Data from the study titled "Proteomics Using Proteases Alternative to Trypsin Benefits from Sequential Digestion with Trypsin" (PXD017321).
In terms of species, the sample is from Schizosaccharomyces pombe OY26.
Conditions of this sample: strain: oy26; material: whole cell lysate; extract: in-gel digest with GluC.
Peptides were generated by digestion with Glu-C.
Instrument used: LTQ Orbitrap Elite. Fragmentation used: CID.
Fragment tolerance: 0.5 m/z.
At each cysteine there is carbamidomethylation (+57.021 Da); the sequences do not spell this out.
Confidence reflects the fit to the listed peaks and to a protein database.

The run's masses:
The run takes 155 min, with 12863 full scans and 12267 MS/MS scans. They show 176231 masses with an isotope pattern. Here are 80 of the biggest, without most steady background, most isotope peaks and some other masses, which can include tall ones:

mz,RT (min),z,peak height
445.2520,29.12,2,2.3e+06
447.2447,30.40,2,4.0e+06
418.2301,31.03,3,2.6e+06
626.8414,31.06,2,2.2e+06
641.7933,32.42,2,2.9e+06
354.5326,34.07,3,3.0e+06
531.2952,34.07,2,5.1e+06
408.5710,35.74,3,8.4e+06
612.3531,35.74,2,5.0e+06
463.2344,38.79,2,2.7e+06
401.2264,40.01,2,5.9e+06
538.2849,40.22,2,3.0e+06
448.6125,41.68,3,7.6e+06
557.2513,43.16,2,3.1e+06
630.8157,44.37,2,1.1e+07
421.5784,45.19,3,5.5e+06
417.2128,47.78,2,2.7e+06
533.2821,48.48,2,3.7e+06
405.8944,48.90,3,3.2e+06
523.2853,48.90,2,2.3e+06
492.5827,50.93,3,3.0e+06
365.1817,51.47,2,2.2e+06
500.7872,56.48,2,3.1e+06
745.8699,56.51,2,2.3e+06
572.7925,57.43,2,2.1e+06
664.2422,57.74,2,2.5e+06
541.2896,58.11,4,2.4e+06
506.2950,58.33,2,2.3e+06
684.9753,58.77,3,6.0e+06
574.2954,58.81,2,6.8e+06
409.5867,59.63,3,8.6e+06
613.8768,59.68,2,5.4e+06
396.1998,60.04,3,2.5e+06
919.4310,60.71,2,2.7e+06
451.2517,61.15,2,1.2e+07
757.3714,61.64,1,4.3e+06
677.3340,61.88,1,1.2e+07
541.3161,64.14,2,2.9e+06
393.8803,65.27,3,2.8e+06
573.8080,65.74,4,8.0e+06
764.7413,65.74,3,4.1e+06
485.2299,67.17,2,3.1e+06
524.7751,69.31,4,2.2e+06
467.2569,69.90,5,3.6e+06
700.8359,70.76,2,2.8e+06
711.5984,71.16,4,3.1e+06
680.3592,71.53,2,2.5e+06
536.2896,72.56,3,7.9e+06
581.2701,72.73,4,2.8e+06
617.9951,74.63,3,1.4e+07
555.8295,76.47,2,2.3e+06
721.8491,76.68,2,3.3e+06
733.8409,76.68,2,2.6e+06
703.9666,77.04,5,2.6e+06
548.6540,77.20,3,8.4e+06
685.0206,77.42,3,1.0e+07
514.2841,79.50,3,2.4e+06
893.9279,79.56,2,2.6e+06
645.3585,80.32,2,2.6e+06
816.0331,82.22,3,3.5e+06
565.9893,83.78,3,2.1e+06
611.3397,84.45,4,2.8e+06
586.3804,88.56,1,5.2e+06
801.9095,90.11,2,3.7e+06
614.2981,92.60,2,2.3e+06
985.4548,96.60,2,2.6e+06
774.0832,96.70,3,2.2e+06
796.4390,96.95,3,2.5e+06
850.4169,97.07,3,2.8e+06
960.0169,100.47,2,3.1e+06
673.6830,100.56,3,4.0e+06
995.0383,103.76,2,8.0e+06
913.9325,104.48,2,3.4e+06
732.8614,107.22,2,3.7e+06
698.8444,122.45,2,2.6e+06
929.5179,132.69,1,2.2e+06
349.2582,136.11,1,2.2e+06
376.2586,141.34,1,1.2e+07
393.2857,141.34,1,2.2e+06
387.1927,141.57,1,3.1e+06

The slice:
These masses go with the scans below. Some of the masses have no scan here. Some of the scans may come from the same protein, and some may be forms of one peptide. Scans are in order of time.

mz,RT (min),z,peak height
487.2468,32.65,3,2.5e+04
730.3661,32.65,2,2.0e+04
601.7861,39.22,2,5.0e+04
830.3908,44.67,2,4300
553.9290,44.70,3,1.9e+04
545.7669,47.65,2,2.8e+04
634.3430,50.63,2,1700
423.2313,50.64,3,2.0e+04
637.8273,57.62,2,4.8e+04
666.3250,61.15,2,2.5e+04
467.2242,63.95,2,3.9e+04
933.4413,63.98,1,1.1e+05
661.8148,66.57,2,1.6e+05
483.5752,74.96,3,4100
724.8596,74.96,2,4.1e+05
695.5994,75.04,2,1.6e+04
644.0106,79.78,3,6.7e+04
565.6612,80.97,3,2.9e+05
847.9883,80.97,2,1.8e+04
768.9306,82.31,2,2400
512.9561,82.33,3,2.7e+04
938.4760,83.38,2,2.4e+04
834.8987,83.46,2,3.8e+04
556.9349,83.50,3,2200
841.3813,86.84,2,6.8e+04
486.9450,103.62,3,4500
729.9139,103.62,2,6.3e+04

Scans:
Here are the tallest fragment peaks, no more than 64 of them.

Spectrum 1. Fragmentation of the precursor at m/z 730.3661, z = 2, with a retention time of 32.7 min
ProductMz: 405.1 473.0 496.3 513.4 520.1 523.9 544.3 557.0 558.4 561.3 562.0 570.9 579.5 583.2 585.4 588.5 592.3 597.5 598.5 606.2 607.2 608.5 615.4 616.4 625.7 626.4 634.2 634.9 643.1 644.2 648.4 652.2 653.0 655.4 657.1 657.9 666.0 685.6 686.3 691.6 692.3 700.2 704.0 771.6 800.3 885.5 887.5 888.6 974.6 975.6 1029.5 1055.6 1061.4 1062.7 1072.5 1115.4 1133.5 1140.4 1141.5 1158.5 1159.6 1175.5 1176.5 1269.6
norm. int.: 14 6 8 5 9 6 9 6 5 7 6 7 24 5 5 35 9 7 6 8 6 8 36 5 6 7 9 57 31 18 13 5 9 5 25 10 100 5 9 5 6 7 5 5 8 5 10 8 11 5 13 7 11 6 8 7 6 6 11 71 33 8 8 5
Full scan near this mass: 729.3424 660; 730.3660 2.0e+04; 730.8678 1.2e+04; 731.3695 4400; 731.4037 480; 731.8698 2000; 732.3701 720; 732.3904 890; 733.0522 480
Likeliest peptide: GVQPSSSNAARRTE (near certain, 99%)
From: E3 ubiquitin-protein ligase pub1 (pub1, Q92462)
Ion assignments:
ion	m/z
y3	405.1
y4	561.3
y9²⁺	496.3
y11	1175.5
y11²⁺	588.5
b7	643.1
b11	1055.6
b13²⁺	657.1
y4-NH3	544.3
y6-NH3	686.3
y8-NH3	887.5
y9-NH3	974.6
y10-NH3	1061.4
y11-H2O²⁺	579.5
b7-NH3	626.4
y5-NH3 or a7	615.4
y9-NH3 isotope	975.6

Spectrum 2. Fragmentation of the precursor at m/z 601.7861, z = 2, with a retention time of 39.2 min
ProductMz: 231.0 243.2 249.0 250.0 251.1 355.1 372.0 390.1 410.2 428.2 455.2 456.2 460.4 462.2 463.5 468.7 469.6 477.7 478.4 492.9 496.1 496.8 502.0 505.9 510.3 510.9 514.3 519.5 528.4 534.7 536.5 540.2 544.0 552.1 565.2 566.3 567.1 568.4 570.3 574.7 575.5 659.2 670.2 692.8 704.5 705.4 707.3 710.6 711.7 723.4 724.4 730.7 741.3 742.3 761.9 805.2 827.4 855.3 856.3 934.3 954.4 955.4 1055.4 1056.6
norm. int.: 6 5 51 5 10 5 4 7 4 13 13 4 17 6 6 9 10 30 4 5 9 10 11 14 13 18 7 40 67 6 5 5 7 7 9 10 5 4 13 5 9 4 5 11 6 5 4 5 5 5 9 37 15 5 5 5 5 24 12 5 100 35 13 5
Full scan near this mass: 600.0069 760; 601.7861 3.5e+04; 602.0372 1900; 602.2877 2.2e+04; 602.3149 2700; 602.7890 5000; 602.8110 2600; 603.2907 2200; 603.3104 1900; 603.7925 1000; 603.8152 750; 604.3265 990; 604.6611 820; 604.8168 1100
Likeliest peptide: LHSSASSANVTE (near certain, 99%)
From: E3 ubiquitin-protein ligase pub1 (pub1, Q92462)
Ion assignments:
ion	m/z
y2	249.0
y4	462.2
y7	707.3
b2	251.1
b5	496.1
b7	670.2
b8	741.3
b9	855.3
b9²⁺	428.2
b10	954.4
b10²⁺	477.7
b11	1055.4
b11²⁺	528.4
y2-H2O	231.0
y10-H2O	934.3
b6-H2O	565.2
b8-H2O	723.4
b8 isotope	742.3
b9 isotope	856.3
b10 isotope	955.4

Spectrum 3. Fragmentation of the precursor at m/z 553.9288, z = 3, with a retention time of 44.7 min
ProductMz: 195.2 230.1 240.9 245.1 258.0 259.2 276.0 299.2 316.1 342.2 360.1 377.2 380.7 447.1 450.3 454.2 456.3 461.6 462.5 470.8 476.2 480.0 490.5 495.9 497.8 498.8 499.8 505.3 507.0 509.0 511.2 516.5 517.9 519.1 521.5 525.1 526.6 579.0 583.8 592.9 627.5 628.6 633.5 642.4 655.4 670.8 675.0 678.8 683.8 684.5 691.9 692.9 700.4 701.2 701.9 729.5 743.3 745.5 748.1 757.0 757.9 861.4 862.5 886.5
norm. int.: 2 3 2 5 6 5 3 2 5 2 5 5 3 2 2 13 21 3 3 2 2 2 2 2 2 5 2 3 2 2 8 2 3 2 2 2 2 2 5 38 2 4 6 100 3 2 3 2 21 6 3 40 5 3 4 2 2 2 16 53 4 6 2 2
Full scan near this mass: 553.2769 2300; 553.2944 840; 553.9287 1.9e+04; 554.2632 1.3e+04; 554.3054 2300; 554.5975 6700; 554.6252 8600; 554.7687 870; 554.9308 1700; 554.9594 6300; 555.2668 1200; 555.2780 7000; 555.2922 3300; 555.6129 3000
Likeliest peptide: SHTNRPNDVYVTQE (very likely, 95%)
From: Anaphase spindle elongation protein 1 (ase1, Q9HDY1)
Ion assignments:
ion	m/z
y3	377.2
b10²⁺	592.9
b11²⁺	642.4
b12²⁺	692.9
b13²⁺	757.0
b12-H2O²⁺	683.8
b12-H2O³⁺	456.3
b13-H2O²⁺	748.1

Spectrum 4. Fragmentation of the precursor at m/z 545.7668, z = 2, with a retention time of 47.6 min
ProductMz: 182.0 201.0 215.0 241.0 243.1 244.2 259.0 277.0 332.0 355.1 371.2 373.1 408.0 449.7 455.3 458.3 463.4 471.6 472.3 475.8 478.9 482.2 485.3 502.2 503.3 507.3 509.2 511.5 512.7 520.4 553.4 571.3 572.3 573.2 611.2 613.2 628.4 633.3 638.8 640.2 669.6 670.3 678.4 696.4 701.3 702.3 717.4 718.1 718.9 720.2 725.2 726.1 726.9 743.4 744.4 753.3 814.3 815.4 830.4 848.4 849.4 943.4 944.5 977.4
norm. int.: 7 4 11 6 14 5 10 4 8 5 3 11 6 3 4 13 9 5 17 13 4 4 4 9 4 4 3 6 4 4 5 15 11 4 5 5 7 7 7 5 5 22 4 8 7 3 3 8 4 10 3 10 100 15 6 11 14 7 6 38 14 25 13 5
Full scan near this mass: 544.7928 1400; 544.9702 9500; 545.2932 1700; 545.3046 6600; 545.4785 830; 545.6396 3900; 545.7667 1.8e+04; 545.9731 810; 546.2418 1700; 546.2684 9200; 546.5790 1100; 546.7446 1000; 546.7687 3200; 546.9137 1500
Likeliest peptide: LEKSLGDAEE (near certain, 99%)
From: GRIP domain-containing protein C119.12 (SPBC119.12, O42903)
Ion assignments:
ion	m/z
y2	277.0
y6	633.3
y7	720.2
y8	848.4
y9	977.4
b2	243.1
b3	371.2
b4	458.3
b5	571.3
b6	628.4
b7	743.4
b8	814.3
b9	943.4
b9²⁺	472.3
y2-H2O	259.0
y5-H2O	502.2
y8-H2O	830.4
b6-NH3	611.2
a2	215.0
y5-H2O isotope	503.3
b7 isotope	744.4
b8 isotope	815.4
y8 isotope	849.4
b9 isotope	944.5

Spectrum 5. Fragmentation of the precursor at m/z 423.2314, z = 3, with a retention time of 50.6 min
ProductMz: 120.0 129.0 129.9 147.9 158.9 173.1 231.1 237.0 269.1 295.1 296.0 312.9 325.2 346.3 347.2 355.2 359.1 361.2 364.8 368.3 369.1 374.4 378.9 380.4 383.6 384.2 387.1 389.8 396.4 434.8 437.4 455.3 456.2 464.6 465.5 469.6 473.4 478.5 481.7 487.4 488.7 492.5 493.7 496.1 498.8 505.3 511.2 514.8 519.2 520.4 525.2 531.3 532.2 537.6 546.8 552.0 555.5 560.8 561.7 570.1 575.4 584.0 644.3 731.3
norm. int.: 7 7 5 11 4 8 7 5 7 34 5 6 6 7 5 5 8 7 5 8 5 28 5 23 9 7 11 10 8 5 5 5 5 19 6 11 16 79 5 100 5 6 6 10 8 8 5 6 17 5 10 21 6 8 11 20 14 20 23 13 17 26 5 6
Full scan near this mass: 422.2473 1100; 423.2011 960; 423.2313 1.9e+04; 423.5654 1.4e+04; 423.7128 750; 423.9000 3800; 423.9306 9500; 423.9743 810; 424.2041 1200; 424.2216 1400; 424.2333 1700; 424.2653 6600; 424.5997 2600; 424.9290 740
Likeliest peptide: TGLKHSLVHFE (near certain, 99%)
From: Ubiquitin carboxyl-terminal hydrolase 14 (ubp14, Q11119)
Ion assignments:
ion	m/z
y1	147.9
y2	295.1
y4	531.3
y5	644.3
y6	731.3
y7²⁺	434.8
y8²⁺	498.8
y9²⁺	555.5
y10²⁺	584.0
y10³⁺	389.8
b2	158.9
b9²⁺	487.4
b10²⁺	560.8
b10³⁺	374.4
b5-H2O	519.2
b9-H2O²⁺	478.5
b10-H2O²⁺	552.0
imm F	120.0
b5-H2O isotope	520.4
y4 isotope	532.2

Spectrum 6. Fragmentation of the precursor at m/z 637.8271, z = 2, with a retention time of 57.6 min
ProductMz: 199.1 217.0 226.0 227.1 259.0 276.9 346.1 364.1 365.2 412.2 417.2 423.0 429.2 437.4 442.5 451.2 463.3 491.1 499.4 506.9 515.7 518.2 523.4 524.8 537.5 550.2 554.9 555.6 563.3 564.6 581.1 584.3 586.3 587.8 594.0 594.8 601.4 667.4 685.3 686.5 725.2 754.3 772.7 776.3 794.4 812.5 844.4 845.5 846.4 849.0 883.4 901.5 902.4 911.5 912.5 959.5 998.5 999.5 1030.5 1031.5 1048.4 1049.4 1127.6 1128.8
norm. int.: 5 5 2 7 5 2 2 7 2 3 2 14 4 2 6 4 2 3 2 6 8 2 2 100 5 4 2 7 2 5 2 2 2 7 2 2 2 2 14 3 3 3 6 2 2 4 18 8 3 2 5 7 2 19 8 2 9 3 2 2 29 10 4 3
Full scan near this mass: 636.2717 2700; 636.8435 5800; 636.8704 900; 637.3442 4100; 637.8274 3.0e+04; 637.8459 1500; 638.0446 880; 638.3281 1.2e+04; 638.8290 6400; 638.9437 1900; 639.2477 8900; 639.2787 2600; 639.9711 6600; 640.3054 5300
Likeliest peptide: LLPKADSSVSEE (near certain, 99%)
From: Ubiquitin carboxyl-terminal hydrolase 14 (ubp14, Q11119)
Ion assignments:
ion	m/z
y2	276.9
y3	364.1
y4	463.3
y5	550.2
y10	1048.4
y10²⁺	524.8
b2	227.1
b5	523.4
b8	812.5
b9	911.5
b10	998.5
b11	1127.6
y2-H2O	259.0
y3-H2O	346.1
y10-H2O	1030.5
b8-H2O	794.4
a2	199.1
y3 isotope	365.2
b9 isotope	912.5
b10 isotope	999.5
y10 isotope	1049.4
b11 isotope	1128.8

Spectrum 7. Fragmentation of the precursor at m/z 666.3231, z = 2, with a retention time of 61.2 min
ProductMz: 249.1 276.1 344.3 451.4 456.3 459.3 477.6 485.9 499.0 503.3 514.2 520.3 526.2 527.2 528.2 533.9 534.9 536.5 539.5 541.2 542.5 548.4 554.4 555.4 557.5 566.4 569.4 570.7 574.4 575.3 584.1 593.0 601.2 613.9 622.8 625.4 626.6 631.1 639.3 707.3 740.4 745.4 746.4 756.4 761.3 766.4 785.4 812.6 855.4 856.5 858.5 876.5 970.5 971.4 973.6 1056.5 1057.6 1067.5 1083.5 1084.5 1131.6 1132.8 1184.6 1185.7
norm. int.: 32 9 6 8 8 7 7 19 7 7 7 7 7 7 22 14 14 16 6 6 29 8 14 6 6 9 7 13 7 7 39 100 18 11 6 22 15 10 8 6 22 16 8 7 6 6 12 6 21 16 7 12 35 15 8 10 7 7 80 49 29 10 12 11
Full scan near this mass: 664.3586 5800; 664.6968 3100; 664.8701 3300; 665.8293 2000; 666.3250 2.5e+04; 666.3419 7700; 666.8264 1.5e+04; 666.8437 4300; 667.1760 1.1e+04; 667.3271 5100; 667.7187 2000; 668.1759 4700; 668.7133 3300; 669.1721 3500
Likeliest peptide: VARINADDDLTE (very likely, 95%)
From: Pre-mRNA-splicing factor sap61 (sap61, O59706)
Ion assignments:
ion	m/z
y2	249.1
y6	707.3
b5	554.4
b6	625.4
b7	740.4
b8	855.4
b9	970.5
b9²⁺	485.9
b10	1083.5
b10²⁺	542.5
b11	1184.6
b11²⁺	593.0
y3-H2O	344.3
y4-H2O	459.3
b5-H2O	536.5
b5 isotope	555.4
b9 isotope	971.4
b10 isotope	1084.5
b11 isotope	1185.7

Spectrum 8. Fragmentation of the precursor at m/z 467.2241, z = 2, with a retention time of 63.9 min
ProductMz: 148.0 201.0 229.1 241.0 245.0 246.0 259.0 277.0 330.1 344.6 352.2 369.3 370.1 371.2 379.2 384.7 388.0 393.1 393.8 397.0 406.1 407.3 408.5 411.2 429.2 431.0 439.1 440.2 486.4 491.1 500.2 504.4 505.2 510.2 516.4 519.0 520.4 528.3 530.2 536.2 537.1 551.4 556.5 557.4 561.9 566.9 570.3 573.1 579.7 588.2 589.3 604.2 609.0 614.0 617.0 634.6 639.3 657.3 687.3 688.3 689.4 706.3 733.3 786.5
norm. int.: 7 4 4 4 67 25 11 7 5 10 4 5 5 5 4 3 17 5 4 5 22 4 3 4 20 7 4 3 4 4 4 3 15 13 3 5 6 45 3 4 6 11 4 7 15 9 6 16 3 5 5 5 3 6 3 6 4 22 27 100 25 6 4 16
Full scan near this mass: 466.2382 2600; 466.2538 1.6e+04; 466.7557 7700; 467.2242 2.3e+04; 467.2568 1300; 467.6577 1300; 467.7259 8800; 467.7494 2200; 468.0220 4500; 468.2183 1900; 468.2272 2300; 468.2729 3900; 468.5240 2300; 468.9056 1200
Likeliest peptide: TVEVVEEE (near certain, 99%)
From: Small ribosomal subunit protein eS12B (rps1202, O74322)
Ion assignments:
ion	m/z
y1	148.0
y3	406.1
y4	505.2
y5	604.2
y6	733.3
b2	201.0
b3	330.1
b4	429.2
b5	528.3
b6	657.3
b7	786.5
y2-H2O	259.0
y3-H2O	388.0
b4-H2O	411.2
b5-H2O	510.2
b6-H2O	639.3
a5	500.2

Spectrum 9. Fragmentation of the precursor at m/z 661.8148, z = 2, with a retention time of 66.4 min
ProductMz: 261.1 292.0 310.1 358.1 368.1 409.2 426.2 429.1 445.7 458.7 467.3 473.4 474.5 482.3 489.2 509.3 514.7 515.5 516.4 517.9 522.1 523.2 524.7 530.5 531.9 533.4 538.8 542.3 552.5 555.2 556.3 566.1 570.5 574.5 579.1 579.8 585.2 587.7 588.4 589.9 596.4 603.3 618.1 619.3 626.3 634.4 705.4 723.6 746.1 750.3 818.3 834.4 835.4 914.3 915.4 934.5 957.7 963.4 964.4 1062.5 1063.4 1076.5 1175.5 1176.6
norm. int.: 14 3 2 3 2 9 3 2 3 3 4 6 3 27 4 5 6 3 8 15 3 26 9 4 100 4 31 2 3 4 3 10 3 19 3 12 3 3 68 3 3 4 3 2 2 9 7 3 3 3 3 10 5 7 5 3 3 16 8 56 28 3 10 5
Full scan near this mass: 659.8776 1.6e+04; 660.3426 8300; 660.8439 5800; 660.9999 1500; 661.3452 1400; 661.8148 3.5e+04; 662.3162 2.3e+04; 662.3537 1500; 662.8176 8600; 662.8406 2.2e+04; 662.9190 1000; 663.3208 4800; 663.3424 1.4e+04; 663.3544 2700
Likeliest peptide: GDHVPQAEEVIE (near certain, 99%)
From: Small ribosomal subunit protein eS12B (rps1202, O74322)
Ion assignments:
ion	m/z
y2	261.1
y8	914.3
b3	310.1
b4	409.2
b6	634.4
b7	705.4
b8	834.4
b9	963.4
b9²⁺	482.3
b10	1062.5
b10²⁺	531.9
b11	1175.5
b11²⁺	588.4
b3-H2O	292.0
b8 isotope	835.4
y8 isotope	915.4
b9 isotope	964.4
b10 isotope	1063.4
b11 isotope	1176.6

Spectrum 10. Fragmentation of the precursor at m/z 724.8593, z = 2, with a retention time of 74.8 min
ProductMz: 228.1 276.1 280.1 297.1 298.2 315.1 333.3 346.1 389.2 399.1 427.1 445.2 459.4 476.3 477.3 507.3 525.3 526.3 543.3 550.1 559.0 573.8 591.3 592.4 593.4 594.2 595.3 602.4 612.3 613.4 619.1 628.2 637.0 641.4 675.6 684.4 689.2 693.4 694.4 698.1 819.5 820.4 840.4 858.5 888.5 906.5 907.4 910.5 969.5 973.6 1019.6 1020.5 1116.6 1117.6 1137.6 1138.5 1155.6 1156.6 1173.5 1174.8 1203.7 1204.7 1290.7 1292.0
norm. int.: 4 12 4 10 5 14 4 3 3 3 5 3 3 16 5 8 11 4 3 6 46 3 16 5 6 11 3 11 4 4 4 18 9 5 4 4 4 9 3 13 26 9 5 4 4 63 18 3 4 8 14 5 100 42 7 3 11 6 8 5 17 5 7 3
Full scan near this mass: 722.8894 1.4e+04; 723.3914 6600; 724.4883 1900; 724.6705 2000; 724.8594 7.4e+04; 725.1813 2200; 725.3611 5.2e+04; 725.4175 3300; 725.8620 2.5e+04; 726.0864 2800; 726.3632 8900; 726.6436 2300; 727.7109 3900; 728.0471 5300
Likeliest peptide: TGSSPLSVEDSLKE (near certain, 99%)
From: Small ribosomal subunit protein eS12B (rps1202, O74322)
Ion assignments:
ion	m/z
y2	276.1
y3	389.2
y4	476.3
y5	591.3
y7	819.5
y8	906.5
y9	1019.6
y10	1116.6
y10²⁺	559.0
y11	1203.7
y12	1290.7
b4	333.3
b6	543.3
b9	858.5
b10	973.6
b12	1173.5
y8-H2O	888.5
y12-H2O²⁺	637.0
b3-H2O	228.1
b4-H2O	315.1
b6-H2O	525.3
b7-H2O	612.3
b9-H2O	840.4
b12-H2O	1155.6
y11²⁺ or a7	602.4
y4 isotope	477.3
y5 isotope	592.4
y7 isotope	820.4
y8 isotope	907.4
y9 isotope	1020.5
y10 isotope	1117.6
b12-H2O isotope	1156.6
y11 isotope	1204.7

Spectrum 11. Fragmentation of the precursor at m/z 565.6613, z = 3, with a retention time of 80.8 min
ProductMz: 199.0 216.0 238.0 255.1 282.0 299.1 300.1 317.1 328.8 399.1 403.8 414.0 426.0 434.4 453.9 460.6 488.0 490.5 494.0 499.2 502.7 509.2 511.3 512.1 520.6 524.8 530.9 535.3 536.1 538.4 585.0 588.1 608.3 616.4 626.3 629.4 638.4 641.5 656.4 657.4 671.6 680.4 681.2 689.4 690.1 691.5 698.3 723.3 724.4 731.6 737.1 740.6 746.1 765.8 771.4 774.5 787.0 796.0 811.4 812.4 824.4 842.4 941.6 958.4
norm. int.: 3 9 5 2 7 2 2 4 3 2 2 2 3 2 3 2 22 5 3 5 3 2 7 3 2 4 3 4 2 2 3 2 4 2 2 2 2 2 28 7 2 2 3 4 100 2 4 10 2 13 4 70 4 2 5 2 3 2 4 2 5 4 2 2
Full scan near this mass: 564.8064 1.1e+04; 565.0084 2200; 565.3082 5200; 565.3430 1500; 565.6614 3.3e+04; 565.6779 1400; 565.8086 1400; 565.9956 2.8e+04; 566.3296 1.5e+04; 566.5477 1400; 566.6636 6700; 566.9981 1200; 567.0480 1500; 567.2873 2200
Likeliest peptide: SQTPLVKVADPKILGE (near certain, 99%)
From: Small ribosomal subunit protein eS12B (rps1202, O74322)
Ion assignments:
ion	m/z
y6	656.4
y7	771.4
y8	842.4
y10²⁺	535.3
y12²⁺	641.5
y13²⁺	690.1
y14²⁺	740.6
b2	216.0
b3	317.1
b6	626.3
b13²⁺	689.4
b15²⁺	774.5
y8-H2O	824.4
y14-H2O²⁺	731.6
y14-H2O³⁺	488.0
b2-NH3	199.0
y6 isotope	657.4

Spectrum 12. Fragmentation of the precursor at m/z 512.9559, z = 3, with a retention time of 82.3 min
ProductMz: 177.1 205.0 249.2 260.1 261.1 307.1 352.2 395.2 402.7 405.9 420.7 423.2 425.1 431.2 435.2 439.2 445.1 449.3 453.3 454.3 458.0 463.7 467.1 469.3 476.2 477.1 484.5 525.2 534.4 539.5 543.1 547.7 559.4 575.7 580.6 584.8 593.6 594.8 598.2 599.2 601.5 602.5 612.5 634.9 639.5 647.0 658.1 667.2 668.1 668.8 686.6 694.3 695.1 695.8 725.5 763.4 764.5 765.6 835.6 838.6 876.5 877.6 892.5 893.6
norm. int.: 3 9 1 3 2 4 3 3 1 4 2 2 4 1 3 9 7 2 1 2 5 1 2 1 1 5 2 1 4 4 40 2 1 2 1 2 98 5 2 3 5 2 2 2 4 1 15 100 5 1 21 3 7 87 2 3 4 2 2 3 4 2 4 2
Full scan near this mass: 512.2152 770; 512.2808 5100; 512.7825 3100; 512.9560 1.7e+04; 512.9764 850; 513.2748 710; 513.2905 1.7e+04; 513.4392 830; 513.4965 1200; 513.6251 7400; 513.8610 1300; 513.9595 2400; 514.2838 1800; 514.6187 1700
Likeliest peptide: FGFTVAQARKGLLE (near certain, 99%)
From: Ubiquitin carboxyl-terminal hydrolase 14 (ubp14, Q11119)
Ion assignments:
ion	m/z
y10²⁺	543.1
y11²⁺	593.6
y12²⁺	667.2
b2	205.0
b3	352.2
y12-H2O²⁺	658.1
y12-H2O³⁺	439.2
b4-H2O	435.2
a2	177.1
b13-H2O²⁺ or y13-H2O²⁺	686.6
y13²⁺ or b13²⁺	695.8

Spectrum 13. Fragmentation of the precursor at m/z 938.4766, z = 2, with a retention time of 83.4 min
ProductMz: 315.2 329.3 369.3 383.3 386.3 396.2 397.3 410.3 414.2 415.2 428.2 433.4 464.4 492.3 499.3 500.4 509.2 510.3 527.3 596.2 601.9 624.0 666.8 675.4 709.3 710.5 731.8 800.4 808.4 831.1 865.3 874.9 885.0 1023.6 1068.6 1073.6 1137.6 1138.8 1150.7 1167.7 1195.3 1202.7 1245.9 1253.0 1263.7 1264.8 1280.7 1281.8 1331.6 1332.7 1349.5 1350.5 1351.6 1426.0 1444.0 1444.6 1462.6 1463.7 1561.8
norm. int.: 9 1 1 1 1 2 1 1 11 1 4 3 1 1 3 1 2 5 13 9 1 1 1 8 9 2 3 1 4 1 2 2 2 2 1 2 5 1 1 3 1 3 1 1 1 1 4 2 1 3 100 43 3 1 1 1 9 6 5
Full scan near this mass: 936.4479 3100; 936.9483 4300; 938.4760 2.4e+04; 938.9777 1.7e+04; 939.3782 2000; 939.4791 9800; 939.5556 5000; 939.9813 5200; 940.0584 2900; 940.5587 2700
Likeliest peptide: TNVVIPDNSQVIYREE (near certain, 99%)
From: Ubiquitin carboxyl-terminal hydrolase 14 (ubp14, Q11119)
Ion assignments:
ion	m/z
y3	433.4
y4	596.2
y5	709.3
y6	808.4
y8	1023.6
y9	1137.6
y11	1349.5
y11²⁺	675.4
y12	1462.6
y12²⁺	731.8
y13	1561.8
b3	315.2
b4	414.2
b5	527.3
b11	1167.7
b12	1280.7
y11-NH3	1332.7
b4-H2O	396.2
b5-NH3	510.3
a5	499.3
y5 isotope	710.5
b12 isotope	1281.8
y11 isotope	1350.5
y12 isotope	1463.7

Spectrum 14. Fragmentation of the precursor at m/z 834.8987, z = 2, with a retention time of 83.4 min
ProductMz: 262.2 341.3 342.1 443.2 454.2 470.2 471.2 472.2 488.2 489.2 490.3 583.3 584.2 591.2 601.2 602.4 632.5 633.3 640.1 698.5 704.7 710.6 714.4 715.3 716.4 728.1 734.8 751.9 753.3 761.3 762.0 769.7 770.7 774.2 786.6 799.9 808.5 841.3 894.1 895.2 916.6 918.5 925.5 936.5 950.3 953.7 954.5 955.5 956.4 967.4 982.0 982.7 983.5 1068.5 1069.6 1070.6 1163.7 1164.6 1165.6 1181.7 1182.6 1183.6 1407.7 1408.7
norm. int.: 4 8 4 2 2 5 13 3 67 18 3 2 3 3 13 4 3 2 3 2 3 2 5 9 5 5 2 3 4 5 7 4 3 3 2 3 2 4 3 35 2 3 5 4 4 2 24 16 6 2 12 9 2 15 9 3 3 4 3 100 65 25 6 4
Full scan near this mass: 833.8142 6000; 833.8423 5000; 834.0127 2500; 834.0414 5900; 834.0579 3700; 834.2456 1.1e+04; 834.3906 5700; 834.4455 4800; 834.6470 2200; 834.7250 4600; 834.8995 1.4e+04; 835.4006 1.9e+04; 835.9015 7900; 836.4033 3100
Likeliest peptide: LTTCDHIINLPENE (near certain, 99%)
From: Ubiquitin carboxyl-terminal hydrolase 14 (ubp14, Q11119)
Ion assignments:
ion	m/z
y2	262.2
y4	488.2
y5	601.2
y6	715.3
b5	591.2
b7	841.3
b8	954.5
b9	1068.5
b10	1181.7
b12	1407.7
y4-H2O	470.2
y4-NH3	471.2
y5-H2O	583.3
y5-NH3	584.2
b8-H2O	936.5
b10-NH3	1164.6
y4-NH3 isotope	472.2
y4 isotope	489.2
y5 isotope	602.4
y6 isotope	716.4
b8 isotope	955.5
b9 isotope	1069.6
b10-NH3 isotope	1165.6
b10 isotope	1182.6
b12 isotope	1408.7

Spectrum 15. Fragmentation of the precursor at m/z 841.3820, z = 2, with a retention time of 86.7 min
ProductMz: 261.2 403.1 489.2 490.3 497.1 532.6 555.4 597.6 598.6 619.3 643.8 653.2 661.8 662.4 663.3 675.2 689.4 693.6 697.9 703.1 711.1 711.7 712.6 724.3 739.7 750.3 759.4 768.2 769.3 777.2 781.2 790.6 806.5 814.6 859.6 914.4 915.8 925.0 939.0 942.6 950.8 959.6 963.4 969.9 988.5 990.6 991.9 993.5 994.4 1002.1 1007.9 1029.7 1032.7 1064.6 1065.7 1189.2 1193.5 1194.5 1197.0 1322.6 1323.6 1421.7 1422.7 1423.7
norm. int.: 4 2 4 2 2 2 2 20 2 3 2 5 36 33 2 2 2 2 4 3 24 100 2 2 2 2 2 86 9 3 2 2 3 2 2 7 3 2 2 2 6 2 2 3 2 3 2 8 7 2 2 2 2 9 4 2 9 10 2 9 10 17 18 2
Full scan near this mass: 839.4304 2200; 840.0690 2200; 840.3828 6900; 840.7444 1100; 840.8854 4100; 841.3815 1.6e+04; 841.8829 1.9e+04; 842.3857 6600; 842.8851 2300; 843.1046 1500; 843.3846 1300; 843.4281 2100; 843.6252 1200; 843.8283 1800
Compared with scan 9, this peptide measures about 359.13 Da heavier. Recurring here: scan 9's y2 and y8. Shifted by that mass, divided by the ion's charge: that scan's b6 to 993.5 (b9 here), b7 to 1064.6 (b10 here), b8 to 1193.5 (b11 here), b10 to 1421.7 (b13 here), b10²⁺ to 711.7 (b13²⁺ here).
Likeliest peptide: [Acetyl]-STEGDHVPQAEEVIE (near certain, 98%)
From: Small ribosomal subunit protein eS12B (rps1202, O74322)
Ion assignments:
ion	m/z
y2	261.2
y4	489.2
y6	689.4
y8	914.4
b9	993.5
b10	1064.6
b11	1193.5
b11²⁺	597.6
b13	1421.7
b13²⁺	711.7
b7-H2O	750.3
y12²⁺ or b12²⁺	661.8
y12 or b12	1322.6
b10 isotope	1065.7
b13 isotope	1422.7

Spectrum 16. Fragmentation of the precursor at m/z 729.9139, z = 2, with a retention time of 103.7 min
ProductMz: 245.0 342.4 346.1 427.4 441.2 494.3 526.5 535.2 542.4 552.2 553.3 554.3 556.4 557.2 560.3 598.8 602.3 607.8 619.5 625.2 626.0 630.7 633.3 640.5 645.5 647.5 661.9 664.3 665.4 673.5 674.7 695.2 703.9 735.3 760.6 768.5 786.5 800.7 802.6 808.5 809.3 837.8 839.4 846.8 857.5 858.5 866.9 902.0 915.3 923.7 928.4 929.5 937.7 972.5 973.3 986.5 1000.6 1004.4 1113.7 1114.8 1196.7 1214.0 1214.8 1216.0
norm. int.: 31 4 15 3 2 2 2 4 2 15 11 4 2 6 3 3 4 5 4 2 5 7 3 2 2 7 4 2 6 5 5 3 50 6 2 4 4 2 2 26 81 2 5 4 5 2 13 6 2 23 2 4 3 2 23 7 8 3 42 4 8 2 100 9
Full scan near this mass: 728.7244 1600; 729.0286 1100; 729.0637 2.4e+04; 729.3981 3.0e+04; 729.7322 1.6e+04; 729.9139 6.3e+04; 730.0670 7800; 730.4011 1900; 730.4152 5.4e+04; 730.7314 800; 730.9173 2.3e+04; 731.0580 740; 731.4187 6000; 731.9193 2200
Likeliest peptide: ILDLFAKQALTPE (near certain, 99%)
From: Uncharacterized oxidoreductase C663.08c (SPCC663.08c, Q7Z9I3)
Ion assignments:
ion	m/z
y2	245.0
y3	346.1
y7	786.5
y8	857.5
b5	602.3
b8	929.5
b9	1000.6
b10	1113.7
b11	1214.8
y4-H2O	441.2
y7-H2O	768.5
y8-H2O	839.4
y9-H2O	986.5
b11-H2O	1196.7
y8 isotope	858.5
b10 isotope	1114.8

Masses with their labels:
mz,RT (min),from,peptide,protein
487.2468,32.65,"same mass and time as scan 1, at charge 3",GVQPSSSNAARRTE,pub1
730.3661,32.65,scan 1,GVQPSSSNAARRTE,pub1
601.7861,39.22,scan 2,LHSSASSANVTE,pub1
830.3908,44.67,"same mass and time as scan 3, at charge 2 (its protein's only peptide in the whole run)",SHTNRPNDVYVTQE,ase1 (rests on one peptide)
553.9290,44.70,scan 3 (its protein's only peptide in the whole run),SHTNRPNDVYVTQE,ase1 (rests on one peptide)
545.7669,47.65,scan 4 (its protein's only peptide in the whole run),LEKSLGDAEE,SPBC119.12 (rests on one peptide)
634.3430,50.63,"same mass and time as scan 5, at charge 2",TGLKHSLVHFE,ubp14
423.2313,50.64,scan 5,TGLKHSLVHFE,ubp14
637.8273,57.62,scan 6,LLPKADSSVSEE,ubp14
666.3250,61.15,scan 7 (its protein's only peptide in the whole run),VARINADDDLTE,sap61 (rests on one peptide)
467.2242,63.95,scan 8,TVEVVEEE,rps1202
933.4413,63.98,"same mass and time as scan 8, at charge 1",TVEVVEEE,rps1202
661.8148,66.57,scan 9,GDHVPQAEEVIE,rps1202
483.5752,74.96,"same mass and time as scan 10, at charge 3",TGSSPLSVEDSLKE,rps1202
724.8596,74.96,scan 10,TGSSPLSVEDSLKE,rps1202
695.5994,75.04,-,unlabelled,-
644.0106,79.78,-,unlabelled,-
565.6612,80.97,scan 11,SQTPLVKVADPKILGE,rps1202
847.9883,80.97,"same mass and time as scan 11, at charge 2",SQTPLVKVADPKILGE,rps1202
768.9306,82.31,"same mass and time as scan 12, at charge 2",FGFTVAQARKGLLE,ubp14
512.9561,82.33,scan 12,FGFTVAQARKGLLE,ubp14
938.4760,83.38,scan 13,TNVVIPDNSQVIYREE,ubp14
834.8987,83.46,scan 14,LTTCDHIINLPENE,ubp14
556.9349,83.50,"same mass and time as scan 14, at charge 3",LTTCDHIINLPENE,ubp14
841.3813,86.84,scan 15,[Acetyl]-STEGDHVPQAEEVIE,rps1202
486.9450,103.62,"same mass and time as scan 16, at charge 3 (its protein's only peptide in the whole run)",ILDLFAKQALTPE,SPCC663.08c (rests on one peptide)
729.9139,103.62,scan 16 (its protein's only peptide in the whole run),ILDLFAKQALTPE,SPCC663.08c (rests on one peptide)

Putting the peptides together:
- Scans 1 and 2: 2 peptides of E3 ubiquitin-protein ligase pub1 (pub1, Q92462). These scans cover residues 249-274 of its 767 residues.
- Scans 5, 6, 12, 13 and 14: 5 peptides of Ubiquitin carboxyl-terminal hydrolase 14 (ubp14, Q11119). These scans cover residues 9-24, 52-62, 150-163, 632-643 and 651-664 of its 775 residues.
- Scans 8, 9, 10, 11 and 15: 5 peptides of Small ribosomal subunit protein eS12B (rps1202, O74322). These scans cover residues 2-38 and 90-105 of its 148 residues.